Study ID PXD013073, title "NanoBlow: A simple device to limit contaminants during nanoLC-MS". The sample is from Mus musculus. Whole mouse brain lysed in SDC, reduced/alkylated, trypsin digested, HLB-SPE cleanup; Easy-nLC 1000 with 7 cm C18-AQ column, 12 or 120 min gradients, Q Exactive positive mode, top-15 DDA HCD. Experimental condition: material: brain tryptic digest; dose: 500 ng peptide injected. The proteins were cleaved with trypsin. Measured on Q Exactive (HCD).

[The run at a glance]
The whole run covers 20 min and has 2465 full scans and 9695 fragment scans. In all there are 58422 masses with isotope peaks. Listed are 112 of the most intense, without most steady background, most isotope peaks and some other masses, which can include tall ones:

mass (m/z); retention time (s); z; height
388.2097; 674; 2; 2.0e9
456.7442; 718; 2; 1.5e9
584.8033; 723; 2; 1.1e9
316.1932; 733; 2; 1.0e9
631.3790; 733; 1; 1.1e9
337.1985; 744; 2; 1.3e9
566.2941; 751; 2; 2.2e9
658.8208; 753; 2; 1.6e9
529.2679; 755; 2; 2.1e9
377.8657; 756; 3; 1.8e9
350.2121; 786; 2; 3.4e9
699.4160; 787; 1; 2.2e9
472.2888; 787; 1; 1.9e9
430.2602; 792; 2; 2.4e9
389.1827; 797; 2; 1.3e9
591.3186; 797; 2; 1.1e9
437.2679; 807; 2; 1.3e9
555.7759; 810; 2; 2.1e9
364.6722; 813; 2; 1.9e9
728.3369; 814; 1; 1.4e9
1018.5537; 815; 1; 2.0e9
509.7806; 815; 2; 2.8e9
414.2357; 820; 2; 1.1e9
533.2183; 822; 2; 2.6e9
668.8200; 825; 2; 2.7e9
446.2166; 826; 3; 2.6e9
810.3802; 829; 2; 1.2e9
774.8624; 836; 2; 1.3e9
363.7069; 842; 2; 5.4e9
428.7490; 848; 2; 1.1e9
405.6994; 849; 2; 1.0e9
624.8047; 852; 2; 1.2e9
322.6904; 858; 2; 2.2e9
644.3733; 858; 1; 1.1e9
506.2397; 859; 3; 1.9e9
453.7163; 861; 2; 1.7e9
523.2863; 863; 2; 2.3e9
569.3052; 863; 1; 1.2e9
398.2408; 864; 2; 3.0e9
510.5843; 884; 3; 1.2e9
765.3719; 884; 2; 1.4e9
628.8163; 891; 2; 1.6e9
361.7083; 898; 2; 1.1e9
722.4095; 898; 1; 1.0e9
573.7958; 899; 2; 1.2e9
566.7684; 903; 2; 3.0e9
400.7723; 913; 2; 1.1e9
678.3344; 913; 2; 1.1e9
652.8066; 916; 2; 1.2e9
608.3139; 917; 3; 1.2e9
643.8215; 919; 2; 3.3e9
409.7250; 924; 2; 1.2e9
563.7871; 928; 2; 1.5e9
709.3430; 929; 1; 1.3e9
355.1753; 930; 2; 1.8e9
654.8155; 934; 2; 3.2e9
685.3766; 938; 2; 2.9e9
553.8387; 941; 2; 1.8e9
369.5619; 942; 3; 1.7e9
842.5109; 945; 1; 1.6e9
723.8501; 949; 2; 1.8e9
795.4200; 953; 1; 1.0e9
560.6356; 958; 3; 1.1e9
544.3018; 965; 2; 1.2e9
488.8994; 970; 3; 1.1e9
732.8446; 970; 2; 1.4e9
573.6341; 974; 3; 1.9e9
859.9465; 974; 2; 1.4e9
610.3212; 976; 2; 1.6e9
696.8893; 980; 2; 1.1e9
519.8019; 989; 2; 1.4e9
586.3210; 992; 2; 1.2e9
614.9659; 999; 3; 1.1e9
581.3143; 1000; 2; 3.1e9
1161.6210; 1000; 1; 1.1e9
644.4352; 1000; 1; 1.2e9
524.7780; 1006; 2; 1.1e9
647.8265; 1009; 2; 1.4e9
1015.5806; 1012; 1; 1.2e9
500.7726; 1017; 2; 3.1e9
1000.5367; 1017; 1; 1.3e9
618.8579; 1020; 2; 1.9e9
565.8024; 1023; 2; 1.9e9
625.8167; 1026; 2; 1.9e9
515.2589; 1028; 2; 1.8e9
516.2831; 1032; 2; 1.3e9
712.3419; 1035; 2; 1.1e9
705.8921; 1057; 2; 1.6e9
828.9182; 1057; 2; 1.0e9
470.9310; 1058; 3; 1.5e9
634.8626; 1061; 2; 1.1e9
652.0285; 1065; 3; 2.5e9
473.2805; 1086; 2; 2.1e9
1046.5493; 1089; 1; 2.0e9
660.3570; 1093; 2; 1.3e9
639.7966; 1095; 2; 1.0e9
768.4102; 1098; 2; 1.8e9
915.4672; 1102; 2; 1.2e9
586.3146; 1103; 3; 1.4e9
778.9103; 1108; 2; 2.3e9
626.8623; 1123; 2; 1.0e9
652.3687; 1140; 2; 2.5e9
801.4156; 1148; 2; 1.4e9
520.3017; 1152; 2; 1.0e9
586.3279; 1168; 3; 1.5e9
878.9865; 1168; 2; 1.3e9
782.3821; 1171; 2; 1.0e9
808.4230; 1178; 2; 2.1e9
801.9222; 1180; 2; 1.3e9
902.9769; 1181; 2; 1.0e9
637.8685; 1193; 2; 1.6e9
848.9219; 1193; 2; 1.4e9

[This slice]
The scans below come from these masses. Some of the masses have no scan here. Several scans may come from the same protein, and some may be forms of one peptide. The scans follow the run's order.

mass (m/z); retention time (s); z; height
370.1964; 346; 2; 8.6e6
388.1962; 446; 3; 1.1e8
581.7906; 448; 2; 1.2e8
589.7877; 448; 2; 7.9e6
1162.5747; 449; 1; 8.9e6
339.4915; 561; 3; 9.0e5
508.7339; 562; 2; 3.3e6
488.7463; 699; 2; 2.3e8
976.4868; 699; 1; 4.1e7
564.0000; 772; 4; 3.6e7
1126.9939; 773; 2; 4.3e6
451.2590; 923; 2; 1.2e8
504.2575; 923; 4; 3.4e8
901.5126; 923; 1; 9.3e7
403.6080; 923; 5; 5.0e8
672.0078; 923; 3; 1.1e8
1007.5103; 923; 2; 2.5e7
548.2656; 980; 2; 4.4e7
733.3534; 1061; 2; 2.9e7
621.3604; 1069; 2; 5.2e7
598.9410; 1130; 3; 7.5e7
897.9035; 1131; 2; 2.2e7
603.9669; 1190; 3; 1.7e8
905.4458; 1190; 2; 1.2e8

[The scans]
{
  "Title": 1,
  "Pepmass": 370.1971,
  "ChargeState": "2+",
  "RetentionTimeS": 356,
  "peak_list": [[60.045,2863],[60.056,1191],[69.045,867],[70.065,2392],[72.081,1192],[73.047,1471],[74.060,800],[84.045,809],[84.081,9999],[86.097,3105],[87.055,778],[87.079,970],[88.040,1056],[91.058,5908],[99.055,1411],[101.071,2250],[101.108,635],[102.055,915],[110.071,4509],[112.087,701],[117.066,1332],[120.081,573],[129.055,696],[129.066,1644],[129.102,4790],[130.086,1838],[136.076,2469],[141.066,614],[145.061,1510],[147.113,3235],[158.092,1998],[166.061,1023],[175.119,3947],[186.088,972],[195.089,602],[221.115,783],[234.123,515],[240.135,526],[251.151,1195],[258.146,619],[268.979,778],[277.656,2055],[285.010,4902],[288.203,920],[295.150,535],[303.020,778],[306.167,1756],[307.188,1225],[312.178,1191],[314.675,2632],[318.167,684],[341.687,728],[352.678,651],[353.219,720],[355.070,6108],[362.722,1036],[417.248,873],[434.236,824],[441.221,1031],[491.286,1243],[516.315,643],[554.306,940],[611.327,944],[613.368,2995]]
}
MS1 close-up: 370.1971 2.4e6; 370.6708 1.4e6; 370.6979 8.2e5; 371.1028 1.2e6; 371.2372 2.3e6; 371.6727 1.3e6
Peak assignments:
84.045 imm. E-H2O
86.097 imm. L/I
101.071 a2
102.055 imm. E
110.071 imm. H
112.087 imm. R-NH3
129.066 b2
158.092 a3
175.119 y1
186.088 b3
277.656 y4(2+)
288.203 y2
306.167 y5(2+)
341.687 y6(2+)
417.248 y3
554.306 y4
611.327 y5
What it could be: {"GAGHEIR": "99%"}
Protein: CYFIP-related Rac1 interactor B (Cyrib, Q921M7)

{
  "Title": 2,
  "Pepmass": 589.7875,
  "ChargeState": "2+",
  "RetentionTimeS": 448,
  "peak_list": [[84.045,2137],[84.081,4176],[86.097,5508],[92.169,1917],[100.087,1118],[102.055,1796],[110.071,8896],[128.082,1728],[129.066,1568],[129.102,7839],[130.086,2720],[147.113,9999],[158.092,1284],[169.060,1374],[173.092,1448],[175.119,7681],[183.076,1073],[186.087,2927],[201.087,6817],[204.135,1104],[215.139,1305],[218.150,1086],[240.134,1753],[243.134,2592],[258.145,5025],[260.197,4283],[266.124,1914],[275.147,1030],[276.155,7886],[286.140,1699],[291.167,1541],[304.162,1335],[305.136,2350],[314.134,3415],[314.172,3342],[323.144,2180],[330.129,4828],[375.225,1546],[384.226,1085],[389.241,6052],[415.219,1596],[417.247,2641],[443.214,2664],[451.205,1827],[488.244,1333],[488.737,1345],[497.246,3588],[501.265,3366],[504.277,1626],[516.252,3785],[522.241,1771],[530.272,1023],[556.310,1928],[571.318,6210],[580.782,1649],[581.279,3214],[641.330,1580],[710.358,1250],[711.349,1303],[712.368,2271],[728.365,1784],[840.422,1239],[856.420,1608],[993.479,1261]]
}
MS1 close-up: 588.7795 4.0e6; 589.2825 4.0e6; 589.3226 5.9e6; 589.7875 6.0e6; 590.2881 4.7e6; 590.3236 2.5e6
Peak assignments:
84.045 imm. E-H2O
86.097 imm. L/I
102.055 imm. E
110.071 imm. H
158.092 a2
169.060 b2-NH3
175.119 y1
186.087 b2
304.162 y2
305.136 b3-H2O
323.144 b3
417.247 y3
451.205 b4
488.244 y8-H2O(2+)
488.737 y8-NH3(2+)
497.246 y8(2+)
504.277 y4
522.241 b5
580.782 precursor-H2O(2+)
581.279 precursor-NH3(2+)
710.358 y6-H2O
711.349 y6-NH3
728.365 y6
856.420 y7
993.479 y8
What it could be: {"GQHQAH(+15.99)SLER": "70%", "another sequence or form": "30%"}
Protein: Myelin proteolipid protein (Plp1, P60202), if the peptide is right

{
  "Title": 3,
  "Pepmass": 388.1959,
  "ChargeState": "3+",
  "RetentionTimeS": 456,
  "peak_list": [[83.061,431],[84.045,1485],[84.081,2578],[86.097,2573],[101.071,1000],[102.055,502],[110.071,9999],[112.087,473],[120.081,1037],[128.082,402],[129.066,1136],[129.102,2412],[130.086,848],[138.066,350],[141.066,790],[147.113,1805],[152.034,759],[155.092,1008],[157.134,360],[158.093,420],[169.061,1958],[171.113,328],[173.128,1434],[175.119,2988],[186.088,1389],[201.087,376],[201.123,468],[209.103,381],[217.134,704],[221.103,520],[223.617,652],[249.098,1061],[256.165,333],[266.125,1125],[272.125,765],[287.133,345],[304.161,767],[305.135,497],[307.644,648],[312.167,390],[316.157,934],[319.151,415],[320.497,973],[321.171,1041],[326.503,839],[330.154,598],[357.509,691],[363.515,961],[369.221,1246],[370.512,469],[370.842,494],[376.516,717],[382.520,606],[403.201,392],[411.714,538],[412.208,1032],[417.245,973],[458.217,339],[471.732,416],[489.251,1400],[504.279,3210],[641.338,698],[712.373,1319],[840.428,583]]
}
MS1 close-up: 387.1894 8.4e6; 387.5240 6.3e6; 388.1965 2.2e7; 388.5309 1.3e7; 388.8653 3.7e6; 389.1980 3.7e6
Peak assignments:
84.045 imm. E-H2O
86.097 imm. L/I
101.071 imm. Q
102.055 imm. E
110.071 imm. H
112.087 imm. R-NH3
158.093 a2
169.061 b2-NH3
173.128 internal SL-CO
175.119 y1
186.088 b2
201.123 internal SL
209.103 internal AH
266.125 internal QH
287.133 y2-NH3
304.161 y2
305.135 b3-H2O
312.167 y5-H2O(2+)
321.171 y5(2+)
326.503 y8(3+)
330.154 b6(2+)
382.520 precursor-NH3(3+)
411.714 y7-H2O(2+)
412.208 y7-NH3(2+)
417.245 y3
489.251 y8(2+)
504.279 y4
641.338 y5
712.373 y6
840.428 y7
What it could be: {"GQHQAHSLER": "99%"}
Protein: Myelin proteolipid protein (Plp1, P60202)

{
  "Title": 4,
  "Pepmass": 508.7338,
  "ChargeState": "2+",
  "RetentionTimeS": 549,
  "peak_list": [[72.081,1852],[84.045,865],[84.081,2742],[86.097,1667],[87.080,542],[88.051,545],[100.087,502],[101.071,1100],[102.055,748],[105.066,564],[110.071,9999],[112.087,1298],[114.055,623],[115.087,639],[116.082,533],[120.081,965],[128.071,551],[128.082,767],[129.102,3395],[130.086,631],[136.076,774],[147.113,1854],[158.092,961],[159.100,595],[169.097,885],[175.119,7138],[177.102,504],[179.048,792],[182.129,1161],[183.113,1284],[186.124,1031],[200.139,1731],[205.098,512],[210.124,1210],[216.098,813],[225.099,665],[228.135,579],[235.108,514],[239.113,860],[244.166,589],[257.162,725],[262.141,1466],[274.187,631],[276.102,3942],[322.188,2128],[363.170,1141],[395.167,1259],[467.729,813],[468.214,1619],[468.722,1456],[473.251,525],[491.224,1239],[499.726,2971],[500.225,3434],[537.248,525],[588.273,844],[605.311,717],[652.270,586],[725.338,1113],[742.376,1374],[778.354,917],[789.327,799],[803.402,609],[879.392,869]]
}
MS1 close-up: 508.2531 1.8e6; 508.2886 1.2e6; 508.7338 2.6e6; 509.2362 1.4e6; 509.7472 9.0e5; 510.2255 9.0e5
Peak assignments:
72.081 imm. V
84.045 imm. Q-NH3
101.071 a1
110.071 imm. H
112.087 imm. R-NH3
158.092 y1-NH3
175.119 y1
200.139 a2
210.124 b2-H2O
228.135 b2
363.170 y6-CH4SO(2+)
395.167 y6(2+)
499.726 precursor-H2O(2+)
500.225 precursor-NH3(2+)
537.248 y4
588.273 y5-CH4SO
652.270 y5
789.327 y6
What it could be: {"QVHDTNM(+15.99)R": "95%"}
Protein: Synaptic vesicle glycoprotein 2A (Sv2a, Q9JIS5) (or a close relative)

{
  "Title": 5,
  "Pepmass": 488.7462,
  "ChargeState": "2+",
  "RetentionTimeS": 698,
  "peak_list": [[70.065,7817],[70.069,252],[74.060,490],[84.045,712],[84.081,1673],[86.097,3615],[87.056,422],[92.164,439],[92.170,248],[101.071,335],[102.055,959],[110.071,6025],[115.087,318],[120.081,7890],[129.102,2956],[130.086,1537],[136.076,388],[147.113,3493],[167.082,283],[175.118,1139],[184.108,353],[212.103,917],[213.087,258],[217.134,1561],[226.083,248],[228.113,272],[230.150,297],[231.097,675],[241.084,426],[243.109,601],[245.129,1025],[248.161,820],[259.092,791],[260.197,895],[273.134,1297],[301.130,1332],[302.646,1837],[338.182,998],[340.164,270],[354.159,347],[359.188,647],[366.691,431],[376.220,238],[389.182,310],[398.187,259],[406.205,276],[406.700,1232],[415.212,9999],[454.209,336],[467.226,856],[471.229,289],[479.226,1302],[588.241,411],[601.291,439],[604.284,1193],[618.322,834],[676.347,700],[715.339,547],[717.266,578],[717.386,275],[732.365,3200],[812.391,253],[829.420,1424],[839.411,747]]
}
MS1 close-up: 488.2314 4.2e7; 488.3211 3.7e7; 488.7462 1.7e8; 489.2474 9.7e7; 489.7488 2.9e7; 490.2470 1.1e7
Peak assignments:
70.065 imm. P
74.060 imm. T
84.045 imm. Q-NH3
84.081 imm. K-NH3
87.056 imm. N
101.071 imm. Q
120.081 imm. F
129.102 y1-H2O
130.086 y1-NH3
147.113 y1
184.108 internal PN-CO
212.103 internal PN
217.134 a2
230.150 y2-H2O
243.109 internal NQ
245.129 b2
248.161 y2
340.164 internal PNQ
359.188 y3-NH3
376.220 y3
406.205 y7-H2O(2+)
406.700 y7-NH3(2+)
415.212 y7(2+)
454.209 internal PNQN
601.291 y5-NH3
618.322 y5
715.339 y6-NH3
732.365 y6
812.391 y7-NH3
829.420 y7
What it could be: {"FPNQNQTK": "99%"}
Protein: Cytochrome c oxidase subunit 6B1 (Cox6b1, P56391)

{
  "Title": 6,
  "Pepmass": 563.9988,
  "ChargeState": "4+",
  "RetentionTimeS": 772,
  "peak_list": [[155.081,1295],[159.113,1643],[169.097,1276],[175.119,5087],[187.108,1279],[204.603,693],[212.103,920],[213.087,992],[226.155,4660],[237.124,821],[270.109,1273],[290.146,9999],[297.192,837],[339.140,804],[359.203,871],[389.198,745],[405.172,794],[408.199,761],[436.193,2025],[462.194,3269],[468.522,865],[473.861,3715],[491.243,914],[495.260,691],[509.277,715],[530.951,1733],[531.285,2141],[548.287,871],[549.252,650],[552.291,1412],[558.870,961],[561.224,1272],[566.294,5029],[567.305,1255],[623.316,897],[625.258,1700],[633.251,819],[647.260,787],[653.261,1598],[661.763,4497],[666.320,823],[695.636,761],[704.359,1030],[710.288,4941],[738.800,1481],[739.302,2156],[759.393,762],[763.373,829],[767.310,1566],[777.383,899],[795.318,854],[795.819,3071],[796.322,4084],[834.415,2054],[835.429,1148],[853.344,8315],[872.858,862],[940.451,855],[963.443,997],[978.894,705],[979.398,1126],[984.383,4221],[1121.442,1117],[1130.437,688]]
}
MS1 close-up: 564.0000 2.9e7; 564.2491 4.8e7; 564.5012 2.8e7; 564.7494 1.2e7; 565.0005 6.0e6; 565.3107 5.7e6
Peak assignments:
155.081 internal GP
169.097 b2
175.119 y1
212.103 internal GPG
213.087 internal PD
226.155 internal PK
270.109 internal PDG
290.146 y2
297.192 b3
339.140 internal GGSH
389.198 b9(2+)
405.172 y3
436.193 internal PGGSH
462.194 y4
473.861 y14(3+)
509.277 b5
548.287 b6-H2O
561.224 y10(2+)
566.294 b6
625.258 y5
633.251 y12(2+)
661.763 y13(2+)
695.636 y22(3+)
710.288 y14(2+)
738.800 y15(2+)
739.302 y6
767.310 y16(2+)
777.383 b9
795.819 y17(2+)
796.322 y7
834.415 b10
853.344 y8
872.858 y19(2+)
978.894 y21(2+)
979.398 y21(2+) iso1
984.383 y9
1121.442 y10
What it could be: {"APKPDGPGGGPGGSHMGGNYGDDR": "99%"}
Protein: RNA-binding protein FUS (Fus, P56959)

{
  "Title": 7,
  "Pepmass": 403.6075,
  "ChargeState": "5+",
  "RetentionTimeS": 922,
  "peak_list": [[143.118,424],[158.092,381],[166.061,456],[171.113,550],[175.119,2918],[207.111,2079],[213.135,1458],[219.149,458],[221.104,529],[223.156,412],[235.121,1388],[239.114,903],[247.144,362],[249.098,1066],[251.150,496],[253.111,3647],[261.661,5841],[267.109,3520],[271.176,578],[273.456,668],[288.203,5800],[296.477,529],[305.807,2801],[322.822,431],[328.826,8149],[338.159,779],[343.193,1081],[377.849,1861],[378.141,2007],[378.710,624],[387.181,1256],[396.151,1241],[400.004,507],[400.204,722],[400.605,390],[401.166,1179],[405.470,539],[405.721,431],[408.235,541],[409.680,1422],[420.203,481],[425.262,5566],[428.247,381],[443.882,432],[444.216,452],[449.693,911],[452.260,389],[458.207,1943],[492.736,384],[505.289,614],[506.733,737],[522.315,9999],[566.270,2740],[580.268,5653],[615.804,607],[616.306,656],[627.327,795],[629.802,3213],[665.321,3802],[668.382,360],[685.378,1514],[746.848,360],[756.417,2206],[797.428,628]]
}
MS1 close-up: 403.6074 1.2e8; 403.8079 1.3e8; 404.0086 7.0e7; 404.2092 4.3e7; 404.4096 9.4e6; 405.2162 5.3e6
Peak assignments:
143.118 internal VA-CO
158.092 y1-NH3
171.113 internal VA
175.119 y1
213.135 y3(2+)
219.149 internal FV-CO
223.156 internal HL-CO
235.121 internal PH
239.114 a2
247.144 internal FV
249.098 b2-H2O
251.150 internal HL
261.661 y4(2+)
267.109 b2
271.176 y2-NH3
273.456 b6(3+)
288.203 y2
305.807 b7(3+)
338.159 b8(3+)
343.193 y5(2+)
378.141 b3-H2O
378.710 y6(2+)
387.181 b9(3+)
396.151 b3
400.004 precursor-H2O(5+)
400.204 precursor-NH3(5+)
401.166 b6-NH3(2+)
408.235 y3-NH3
409.680 b6(2+)
420.203 b10(3+)
425.262 y3
428.247 y7(2+)
443.882 b11(3+)
444.216 b11(3+) iso1
449.693 b7-NH3(2+)
458.207 b7(2+)
505.289 y4-NH3
506.733 b8(2+)
522.315 y4
580.268 b9(2+)
629.802 b10(2+)
665.321 b11(2+)
685.378 y5
746.848 b12(2+)
756.417 y6
What it could be: {"HEEHERPPFVAYPHLR": "99%"}
Protein: Cytochrome c oxidase subunit 6A1, mitochondrial (Cox6a1, P43024)

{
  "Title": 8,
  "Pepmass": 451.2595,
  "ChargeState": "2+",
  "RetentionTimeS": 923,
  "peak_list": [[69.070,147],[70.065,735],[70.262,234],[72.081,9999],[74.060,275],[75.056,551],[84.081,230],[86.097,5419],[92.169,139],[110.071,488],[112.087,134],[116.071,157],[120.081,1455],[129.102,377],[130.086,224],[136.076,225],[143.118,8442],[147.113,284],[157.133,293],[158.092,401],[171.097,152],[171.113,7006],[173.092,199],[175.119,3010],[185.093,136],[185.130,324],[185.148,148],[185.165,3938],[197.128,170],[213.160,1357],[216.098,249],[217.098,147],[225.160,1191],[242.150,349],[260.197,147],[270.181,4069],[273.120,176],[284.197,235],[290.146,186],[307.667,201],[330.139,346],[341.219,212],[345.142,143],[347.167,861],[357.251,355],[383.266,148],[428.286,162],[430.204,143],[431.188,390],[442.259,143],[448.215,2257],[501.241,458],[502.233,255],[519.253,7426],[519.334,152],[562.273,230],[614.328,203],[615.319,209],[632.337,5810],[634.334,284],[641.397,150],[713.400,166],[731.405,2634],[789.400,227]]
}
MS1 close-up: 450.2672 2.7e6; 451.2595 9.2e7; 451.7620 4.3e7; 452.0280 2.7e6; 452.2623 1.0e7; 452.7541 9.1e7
Peak assignments:
72.081 imm. V
74.060 imm. T
86.097 imm. L/I
112.087 imm. R-NH3
143.118 a2
157.133 internal IA-CO
158.092 y1-NH3
171.113 b2
173.092 internal AT
175.119 y1
185.130 internal IA
185.165 internal IV-CO
213.160 internal IV
216.098 y4-NH3(2+)
270.181 b3
273.120 y2-NH3
284.197 internal VIA
290.146 y2
307.667 y6-H2O(2+)
330.139 y3-NH3
345.142 internal ATGD
347.167 y3
383.266 b4
430.204 y4-H2O
431.188 y4-NH3
448.215 y4
501.241 y5-H2O
519.253 y5
614.328 y6-H2O
632.337 y6
713.400 y7-H2O
731.405 y7
What it could be: {"GIVIATGDR": "99%"}
Protein: Sodium/potassium-transporting ATPase subunit alpha-2 (Atp1a2, Q6PIE5)

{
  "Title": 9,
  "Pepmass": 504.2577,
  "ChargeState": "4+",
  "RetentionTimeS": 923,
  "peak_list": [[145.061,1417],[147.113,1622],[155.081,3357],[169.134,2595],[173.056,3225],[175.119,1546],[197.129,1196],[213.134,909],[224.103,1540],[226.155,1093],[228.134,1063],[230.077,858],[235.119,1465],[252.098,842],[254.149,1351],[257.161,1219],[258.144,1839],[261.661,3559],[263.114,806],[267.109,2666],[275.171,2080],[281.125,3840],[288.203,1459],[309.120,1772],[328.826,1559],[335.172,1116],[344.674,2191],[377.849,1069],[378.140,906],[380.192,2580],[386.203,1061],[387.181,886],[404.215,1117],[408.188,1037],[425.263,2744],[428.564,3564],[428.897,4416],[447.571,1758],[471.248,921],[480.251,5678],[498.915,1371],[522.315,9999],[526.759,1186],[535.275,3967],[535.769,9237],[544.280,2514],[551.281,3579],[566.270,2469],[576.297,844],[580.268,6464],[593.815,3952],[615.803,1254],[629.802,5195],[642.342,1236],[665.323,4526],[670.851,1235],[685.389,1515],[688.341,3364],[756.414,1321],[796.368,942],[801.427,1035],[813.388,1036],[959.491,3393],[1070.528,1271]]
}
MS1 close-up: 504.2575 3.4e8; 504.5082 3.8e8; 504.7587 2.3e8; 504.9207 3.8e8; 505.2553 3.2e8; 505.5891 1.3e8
The same neutral mass as scan 7, at another charge and at about the same time. Recurring here: scan 7's b11(2+), y1, y2, y3, y3(2+), y4, y4(2+) and y6.
Peak assignments:
175.119 y1
213.134 y3(2+)
261.661 y4(2+)
267.109 b2
288.203 y2
378.140 b3-H2O
387.181 b9(3+)
425.263 y3
522.315 y4
580.268 b9(2+)
629.802 b10(2+)
665.323 b11(2+)
756.414 y6
801.427 y13-NH3(2+)
What it could be: {"HEEHERPPFVAYPHLR": "99%"}
Protein: Cytochrome c oxidase subunit 6A1, mitochondrial (Cox6a1, P43024)
Likely also present: GDGPVQGTIHFEQK (3+, m/z 504.92): y1 147.113, b2 173.056, b3 230.077, y2 275.171, y3 404.215, y4 551.281, y5 688.341, y8 959.491

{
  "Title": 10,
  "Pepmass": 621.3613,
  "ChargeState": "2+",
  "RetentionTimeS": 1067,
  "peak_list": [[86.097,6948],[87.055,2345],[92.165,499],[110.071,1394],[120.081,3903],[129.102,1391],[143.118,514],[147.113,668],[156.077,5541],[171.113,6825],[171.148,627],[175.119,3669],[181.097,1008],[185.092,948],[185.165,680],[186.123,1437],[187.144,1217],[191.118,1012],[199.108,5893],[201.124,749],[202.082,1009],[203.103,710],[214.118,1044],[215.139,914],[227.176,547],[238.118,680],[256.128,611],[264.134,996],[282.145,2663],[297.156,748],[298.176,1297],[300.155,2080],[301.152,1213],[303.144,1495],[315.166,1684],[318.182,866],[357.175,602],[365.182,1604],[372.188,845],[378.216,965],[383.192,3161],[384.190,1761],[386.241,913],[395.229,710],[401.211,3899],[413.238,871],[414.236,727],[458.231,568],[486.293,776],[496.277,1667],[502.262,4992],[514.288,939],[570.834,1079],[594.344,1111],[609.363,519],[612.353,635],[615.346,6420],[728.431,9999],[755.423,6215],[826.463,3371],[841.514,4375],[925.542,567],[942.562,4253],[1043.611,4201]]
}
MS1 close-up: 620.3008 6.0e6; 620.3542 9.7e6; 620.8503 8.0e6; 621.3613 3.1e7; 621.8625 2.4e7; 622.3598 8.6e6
Peak assignments:
86.097 imm. L/I
171.113 a2
175.119 y1
181.097 b2-H2O
185.092 internal TT-H2O
187.144 internal TI-CO
199.108 b2
203.103 internal TT
215.139 internal TI
227.176 internal IL
282.145 b3-H2O
300.155 b3
383.192 b4-H2O
384.190 y3-NH3
413.238 internal PTTI
486.293 a5
496.277 b5-H2O
502.262 y4
514.288 b5
570.834 y10(2+)
609.363 b6-H2O
612.353 precursor-H2O(2+)
615.346 y5
728.431 y6
925.542 y8-NH3
942.562 y8
1043.611 y9
What it could be: {"TPTTILLTPER": "99%"}
Protein: Heat shock 70 kDa protein 12A (Hspa12a, Q8K0U4)

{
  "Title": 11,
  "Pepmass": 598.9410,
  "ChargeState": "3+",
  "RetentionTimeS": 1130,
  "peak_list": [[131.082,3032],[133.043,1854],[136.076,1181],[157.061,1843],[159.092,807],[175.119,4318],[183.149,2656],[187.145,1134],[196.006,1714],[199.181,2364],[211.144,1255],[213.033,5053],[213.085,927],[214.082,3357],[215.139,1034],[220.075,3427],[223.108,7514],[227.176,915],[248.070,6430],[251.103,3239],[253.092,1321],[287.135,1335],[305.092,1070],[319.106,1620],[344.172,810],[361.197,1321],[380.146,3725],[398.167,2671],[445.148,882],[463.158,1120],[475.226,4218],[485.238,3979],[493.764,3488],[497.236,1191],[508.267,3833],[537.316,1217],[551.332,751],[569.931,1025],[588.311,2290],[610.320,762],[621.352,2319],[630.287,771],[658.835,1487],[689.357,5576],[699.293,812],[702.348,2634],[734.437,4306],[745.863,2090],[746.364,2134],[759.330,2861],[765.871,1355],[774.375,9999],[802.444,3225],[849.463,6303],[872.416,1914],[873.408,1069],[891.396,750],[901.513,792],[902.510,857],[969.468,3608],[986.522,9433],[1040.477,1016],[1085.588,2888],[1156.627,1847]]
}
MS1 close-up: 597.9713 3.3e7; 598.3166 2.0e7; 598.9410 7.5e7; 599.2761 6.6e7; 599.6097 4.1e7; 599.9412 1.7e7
Peak assignments:
133.043 imm. C(cam)
159.092 imm. W
175.119 y1
199.181 internal LI-CO
220.075 a2
227.176 internal LI
248.070 b2
253.092 internal HD
305.092 b3
319.106 internal SC(+57.02)A
344.172 y2-NH3
361.197 y2
493.764 y7(2+)
508.267 y3
569.931 y14(3+)
621.352 y4
658.835 y10(2+)
702.348 y11(2+)
734.437 y5
745.863 y12(2+)
746.364 y12(2+) iso1
774.375 y13(2+)
849.463 y6
986.522 y7
1085.588 y8
1156.627 y9
What it could be: {"SC(+57.02)GSSC(+57.02)AVHDLIFWR": "99%"}
Protein: a variant or close relative of Reticulon-3 (Rtn3, Q9ES97)

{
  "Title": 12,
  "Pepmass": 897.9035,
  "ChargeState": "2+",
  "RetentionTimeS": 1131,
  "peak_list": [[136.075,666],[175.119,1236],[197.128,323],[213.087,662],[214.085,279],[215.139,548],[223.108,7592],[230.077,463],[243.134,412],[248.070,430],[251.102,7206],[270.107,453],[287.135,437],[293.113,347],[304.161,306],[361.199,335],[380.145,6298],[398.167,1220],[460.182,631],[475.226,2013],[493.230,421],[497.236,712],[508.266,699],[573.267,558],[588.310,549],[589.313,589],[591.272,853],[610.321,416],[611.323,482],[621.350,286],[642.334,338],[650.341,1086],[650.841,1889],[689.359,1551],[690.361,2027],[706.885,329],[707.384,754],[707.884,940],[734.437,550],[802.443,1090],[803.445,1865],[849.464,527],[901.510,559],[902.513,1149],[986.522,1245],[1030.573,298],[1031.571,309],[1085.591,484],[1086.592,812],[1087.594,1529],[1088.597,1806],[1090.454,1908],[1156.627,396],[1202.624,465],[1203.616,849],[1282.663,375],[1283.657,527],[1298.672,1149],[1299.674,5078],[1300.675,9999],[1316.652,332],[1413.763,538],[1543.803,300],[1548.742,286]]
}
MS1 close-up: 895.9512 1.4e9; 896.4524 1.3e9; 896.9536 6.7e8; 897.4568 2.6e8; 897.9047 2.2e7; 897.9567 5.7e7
Same neutral mass as scan 11, in a different charge state and at about the same time. The peaks in common include scan 11's y2, y3, y4, y5, y6, y7, y8 and y9.
Peak assignments:
175.119 y1
248.070 b2
361.199 y2
508.266 y3
621.350 y4
734.437 y5
849.464 y6
986.522 y7
1085.591 y8
1156.627 y9
1316.652 y10
What it could be: {"SC(+57.02)GSSC(+57.02)AVHDLIFWR": "90%"}
Protein: a variant or close relative of Reticulon-3 (Rtn3, Q9ES97)

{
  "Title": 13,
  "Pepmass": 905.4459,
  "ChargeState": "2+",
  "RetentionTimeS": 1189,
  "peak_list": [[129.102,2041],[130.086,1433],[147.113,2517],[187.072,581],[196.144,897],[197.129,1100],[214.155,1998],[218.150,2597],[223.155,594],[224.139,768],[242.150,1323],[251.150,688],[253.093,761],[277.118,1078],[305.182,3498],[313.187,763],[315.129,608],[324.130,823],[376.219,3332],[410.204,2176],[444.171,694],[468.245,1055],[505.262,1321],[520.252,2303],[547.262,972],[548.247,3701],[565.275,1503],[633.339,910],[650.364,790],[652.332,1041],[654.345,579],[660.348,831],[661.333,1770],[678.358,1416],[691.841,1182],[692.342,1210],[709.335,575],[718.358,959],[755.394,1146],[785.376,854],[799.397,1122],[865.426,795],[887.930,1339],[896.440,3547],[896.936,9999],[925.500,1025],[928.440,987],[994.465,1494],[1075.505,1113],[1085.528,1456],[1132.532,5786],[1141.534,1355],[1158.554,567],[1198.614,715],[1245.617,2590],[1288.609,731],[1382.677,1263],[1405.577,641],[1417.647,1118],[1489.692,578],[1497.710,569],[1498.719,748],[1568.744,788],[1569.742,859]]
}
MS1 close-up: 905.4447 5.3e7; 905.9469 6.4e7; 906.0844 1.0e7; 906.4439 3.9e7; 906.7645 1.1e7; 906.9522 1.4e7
Peak assignments:
129.102 y1-H2O
130.086 y1-NH3
147.113 y1
187.072 internal AD
214.155 a2
218.150 y2
223.155 internal HL-CO
224.139 b2-H2O
242.150 b2
251.150 internal HL
253.093 internal DH
277.118 internal FE
305.182 y3
313.187 b3
324.130 internal ADH
376.219 y4
410.204 b4-H2O
505.262 y5
547.262 b5-H2O
548.247 b5-NH3
565.275 b5
650.364 a6
652.332 y6
660.348 b6-H2O
661.333 b6-NH3
678.358 b6
691.841 y12(2+)
692.342 y12(2+) iso1
718.358 b7-NH3
799.397 y7
865.426 b8-NH3
896.440 precursor-H2O(2+)
896.936 precursor-NH3(2+)
928.440 y8
994.465 b9-NH3
1075.505 y9
1132.532 y10
1141.534 b10-NH3
1158.554 b10
1245.617 y11
1288.609 b11-NH3
1382.677 y12
1417.647 b12-NH3
1497.710 y13
1498.719 y13 iso1
1568.744 y14
1569.742 y14 iso1
What it could be: {"QLADHLGFEFFEASAK": "99%"}
Protein: Ras-related protein Rab-3A (Rab3a, P63011)

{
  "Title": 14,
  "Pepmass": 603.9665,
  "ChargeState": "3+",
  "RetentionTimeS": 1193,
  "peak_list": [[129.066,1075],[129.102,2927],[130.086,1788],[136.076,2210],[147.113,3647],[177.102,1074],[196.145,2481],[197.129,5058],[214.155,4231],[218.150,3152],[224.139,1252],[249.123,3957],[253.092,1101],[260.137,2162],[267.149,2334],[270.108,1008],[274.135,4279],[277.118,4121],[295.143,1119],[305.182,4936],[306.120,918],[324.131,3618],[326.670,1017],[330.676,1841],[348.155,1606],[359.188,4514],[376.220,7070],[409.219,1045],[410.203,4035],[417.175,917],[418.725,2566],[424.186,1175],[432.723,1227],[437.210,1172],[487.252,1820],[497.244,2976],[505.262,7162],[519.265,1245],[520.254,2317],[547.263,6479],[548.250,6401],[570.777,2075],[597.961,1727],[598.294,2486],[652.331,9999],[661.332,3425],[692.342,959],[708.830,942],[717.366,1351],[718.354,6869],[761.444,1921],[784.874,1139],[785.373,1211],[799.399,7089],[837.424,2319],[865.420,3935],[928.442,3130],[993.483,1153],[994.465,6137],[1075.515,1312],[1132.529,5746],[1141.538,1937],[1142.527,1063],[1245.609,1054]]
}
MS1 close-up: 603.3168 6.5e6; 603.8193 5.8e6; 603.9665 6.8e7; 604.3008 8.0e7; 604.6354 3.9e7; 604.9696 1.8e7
The same neutral mass as scan 13, in a different charge state and at about the same time. Shared peaks include scan 13's y4, y5, y6, y7, y8, y9, y10 and y11.
Peak assignments:
129.102 y1-H2O
130.086 y1-NH3
147.113 y1
214.155 a2
218.150 y2
224.139 b2-H2O
249.123 internal FE-CO
253.092 internal DH
267.149 internal FF-CO
274.135 b5-H2O(2+)
277.118 internal FE
295.143 internal FF
305.182 y3
324.131 internal ADH
326.670 y6(2+)
330.676 b6-H2O(2+)
348.155 internal FEA
376.220 y4
410.203 b4-H2O
424.186 internal FEF
432.723 b8-H2O(2+)
487.252 y5-H2O
497.244 b9-H2O(2+)
505.262 y5
547.263 b5-H2O
548.250 b5-NH3
570.777 b10-H2O(2+)
597.961 precursor-H2O(3+)
598.294 precursor-NH3(3+)
652.331 y6
661.332 b6-NH3
708.830 b12-H2O(2+)
717.366 b7-H2O
718.354 b7-NH3
784.874 y14(2+)
785.373 y14(2+) iso1
799.399 y7
865.420 b8-NH3
928.442 y8
993.483 b9-H2O
994.465 b9-NH3
1075.515 y9
1132.529 y10
1141.538 b10-NH3
1245.609 y11
What it could be: {"QLADHLGFEFFEASAK": "99%"}
Protein: Ras-related protein Rab-3A (Rab3a, P63011)

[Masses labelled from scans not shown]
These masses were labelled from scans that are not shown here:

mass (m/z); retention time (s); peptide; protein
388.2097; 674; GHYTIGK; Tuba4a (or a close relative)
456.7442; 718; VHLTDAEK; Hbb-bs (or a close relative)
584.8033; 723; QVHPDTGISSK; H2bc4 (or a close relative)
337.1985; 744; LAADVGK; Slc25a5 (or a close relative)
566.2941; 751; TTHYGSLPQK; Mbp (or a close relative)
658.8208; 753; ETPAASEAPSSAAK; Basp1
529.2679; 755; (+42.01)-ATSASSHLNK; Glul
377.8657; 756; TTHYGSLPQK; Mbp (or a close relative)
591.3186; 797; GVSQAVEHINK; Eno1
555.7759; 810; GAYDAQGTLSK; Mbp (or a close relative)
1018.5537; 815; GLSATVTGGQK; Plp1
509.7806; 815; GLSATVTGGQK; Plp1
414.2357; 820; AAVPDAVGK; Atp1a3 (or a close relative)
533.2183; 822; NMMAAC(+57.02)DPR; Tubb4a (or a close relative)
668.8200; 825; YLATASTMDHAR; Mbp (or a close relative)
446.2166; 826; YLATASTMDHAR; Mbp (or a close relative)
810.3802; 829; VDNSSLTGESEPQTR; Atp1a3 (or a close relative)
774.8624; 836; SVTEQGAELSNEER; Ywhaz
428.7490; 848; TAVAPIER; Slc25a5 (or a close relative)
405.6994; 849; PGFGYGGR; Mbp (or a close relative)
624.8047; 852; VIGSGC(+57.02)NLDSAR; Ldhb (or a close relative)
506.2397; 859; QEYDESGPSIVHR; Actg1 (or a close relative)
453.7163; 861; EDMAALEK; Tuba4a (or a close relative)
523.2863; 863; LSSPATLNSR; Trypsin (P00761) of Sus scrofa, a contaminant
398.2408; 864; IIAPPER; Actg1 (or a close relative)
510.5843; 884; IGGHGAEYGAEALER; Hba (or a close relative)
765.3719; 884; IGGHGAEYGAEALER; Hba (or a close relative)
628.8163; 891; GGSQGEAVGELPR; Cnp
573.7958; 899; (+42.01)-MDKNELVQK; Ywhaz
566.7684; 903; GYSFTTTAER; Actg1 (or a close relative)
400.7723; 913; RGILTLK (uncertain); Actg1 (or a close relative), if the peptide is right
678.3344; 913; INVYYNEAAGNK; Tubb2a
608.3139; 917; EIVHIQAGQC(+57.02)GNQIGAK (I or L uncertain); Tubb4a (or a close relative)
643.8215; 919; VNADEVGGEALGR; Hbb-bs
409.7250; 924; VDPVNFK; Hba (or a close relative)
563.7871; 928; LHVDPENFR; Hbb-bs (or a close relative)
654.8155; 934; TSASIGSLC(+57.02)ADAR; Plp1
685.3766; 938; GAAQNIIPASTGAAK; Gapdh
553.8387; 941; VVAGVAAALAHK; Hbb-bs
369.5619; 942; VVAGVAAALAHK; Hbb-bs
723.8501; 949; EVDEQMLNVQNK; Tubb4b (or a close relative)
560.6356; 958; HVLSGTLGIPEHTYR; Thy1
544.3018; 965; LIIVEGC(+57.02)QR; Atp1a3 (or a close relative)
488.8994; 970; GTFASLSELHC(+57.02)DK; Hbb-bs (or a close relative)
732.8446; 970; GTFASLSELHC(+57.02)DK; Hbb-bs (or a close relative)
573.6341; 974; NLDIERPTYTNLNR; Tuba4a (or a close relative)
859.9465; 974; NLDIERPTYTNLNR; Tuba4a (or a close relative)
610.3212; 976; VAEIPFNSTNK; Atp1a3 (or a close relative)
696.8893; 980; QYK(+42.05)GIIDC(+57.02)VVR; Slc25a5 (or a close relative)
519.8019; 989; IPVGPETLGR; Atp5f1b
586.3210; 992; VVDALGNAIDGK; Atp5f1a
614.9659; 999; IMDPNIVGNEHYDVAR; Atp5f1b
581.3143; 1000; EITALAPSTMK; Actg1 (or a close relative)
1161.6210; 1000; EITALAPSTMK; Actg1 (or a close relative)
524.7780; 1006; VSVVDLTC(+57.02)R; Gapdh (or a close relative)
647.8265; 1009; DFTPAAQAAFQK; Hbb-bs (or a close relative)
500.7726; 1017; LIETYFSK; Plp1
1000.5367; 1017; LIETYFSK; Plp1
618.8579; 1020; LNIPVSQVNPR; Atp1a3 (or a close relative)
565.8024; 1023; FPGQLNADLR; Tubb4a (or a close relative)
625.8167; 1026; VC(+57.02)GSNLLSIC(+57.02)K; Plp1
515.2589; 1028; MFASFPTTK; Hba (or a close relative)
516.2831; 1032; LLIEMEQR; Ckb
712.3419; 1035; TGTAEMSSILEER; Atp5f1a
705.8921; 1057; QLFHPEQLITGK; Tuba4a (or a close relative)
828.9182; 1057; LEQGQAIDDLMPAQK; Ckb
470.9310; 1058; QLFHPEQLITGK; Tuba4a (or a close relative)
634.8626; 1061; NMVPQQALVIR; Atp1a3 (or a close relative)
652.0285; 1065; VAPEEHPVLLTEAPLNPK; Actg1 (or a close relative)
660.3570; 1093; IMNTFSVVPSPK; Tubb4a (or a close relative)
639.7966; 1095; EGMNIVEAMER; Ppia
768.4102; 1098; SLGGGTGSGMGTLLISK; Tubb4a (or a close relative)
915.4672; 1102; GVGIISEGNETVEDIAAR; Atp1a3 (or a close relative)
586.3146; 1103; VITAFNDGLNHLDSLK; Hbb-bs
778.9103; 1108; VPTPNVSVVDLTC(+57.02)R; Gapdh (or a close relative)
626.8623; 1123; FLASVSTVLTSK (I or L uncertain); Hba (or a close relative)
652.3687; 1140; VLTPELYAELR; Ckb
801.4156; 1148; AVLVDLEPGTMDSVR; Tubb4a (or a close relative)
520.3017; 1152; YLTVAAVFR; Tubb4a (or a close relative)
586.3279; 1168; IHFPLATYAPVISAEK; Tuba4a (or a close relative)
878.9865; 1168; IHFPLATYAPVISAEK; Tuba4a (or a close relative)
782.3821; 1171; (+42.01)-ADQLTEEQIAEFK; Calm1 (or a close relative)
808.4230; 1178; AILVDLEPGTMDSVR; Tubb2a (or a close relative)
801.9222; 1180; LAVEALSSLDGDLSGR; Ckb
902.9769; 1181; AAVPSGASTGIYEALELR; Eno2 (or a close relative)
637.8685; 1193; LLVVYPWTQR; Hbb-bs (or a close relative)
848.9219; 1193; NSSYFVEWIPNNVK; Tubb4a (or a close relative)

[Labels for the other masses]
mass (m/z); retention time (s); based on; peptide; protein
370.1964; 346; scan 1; GAGHEIR; Cyrib
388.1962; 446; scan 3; GQHQAHSLER; Plp1
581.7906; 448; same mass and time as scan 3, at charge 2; GQHQAHSLER; Plp1
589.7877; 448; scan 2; GQHQAH(+15.99)SLER (uncertain); Plp1, if the peptide is right
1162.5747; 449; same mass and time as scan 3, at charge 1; GQHQAHSLER; Plp1
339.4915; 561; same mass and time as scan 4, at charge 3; QVHDTNM(+15.99)R; Sv2a (or a close relative)
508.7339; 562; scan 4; QVHDTNM(+15.99)R; Sv2a (or a close relative)
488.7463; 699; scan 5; FPNQNQTK; Cox6b1
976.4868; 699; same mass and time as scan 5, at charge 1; FPNQNQTK; Cox6b1
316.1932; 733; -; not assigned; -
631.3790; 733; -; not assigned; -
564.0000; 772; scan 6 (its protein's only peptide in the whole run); APKPDGPGGGPGGSHMGGNYGDDR; Fus (rests on one peptide)
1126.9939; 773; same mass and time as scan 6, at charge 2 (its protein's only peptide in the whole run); APKPDGPGGGPGGSHMGGNYGDDR; Fus (rests on one peptide)
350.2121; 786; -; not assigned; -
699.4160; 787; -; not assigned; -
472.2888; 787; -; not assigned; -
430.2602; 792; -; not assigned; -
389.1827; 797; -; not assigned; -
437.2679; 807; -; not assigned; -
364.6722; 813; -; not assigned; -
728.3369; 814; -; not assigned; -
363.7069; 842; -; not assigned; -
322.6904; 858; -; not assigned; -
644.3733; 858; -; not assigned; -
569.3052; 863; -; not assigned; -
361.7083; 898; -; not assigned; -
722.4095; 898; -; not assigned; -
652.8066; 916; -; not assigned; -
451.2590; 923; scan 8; GIVIATGDR; Atp1a2
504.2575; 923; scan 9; HEEHERPPFVAYPHLR; Cox6a1
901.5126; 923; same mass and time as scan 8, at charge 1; GIVIATGDR; Atp1a2
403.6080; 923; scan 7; HEEHERPPFVAYPHLR; Cox6a1
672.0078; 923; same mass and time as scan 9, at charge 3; HEEHERPPFVAYPHLR; Cox6a1
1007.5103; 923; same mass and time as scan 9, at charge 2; HEEHERPPFVAYPHLR; Cox6a1
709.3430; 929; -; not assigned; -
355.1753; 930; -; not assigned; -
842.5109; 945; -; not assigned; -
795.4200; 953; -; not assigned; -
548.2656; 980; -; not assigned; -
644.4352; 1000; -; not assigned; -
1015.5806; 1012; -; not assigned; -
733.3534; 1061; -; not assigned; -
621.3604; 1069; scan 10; TPTTILLTPER; Hspa12a
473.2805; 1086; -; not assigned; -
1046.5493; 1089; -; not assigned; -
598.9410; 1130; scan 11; SC(+57.02)GSSC(+57.02)AVHDLIFWR; a variant or close relative of Rtn3
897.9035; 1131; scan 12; SC(+57.02)GSSC(+57.02)AVHDLIFWR; a variant or close relative of Rtn3
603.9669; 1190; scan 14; QLADHLGFEFFEASAK; Rab3a
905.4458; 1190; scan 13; QLADHLGFEFFEASAK; Rab3a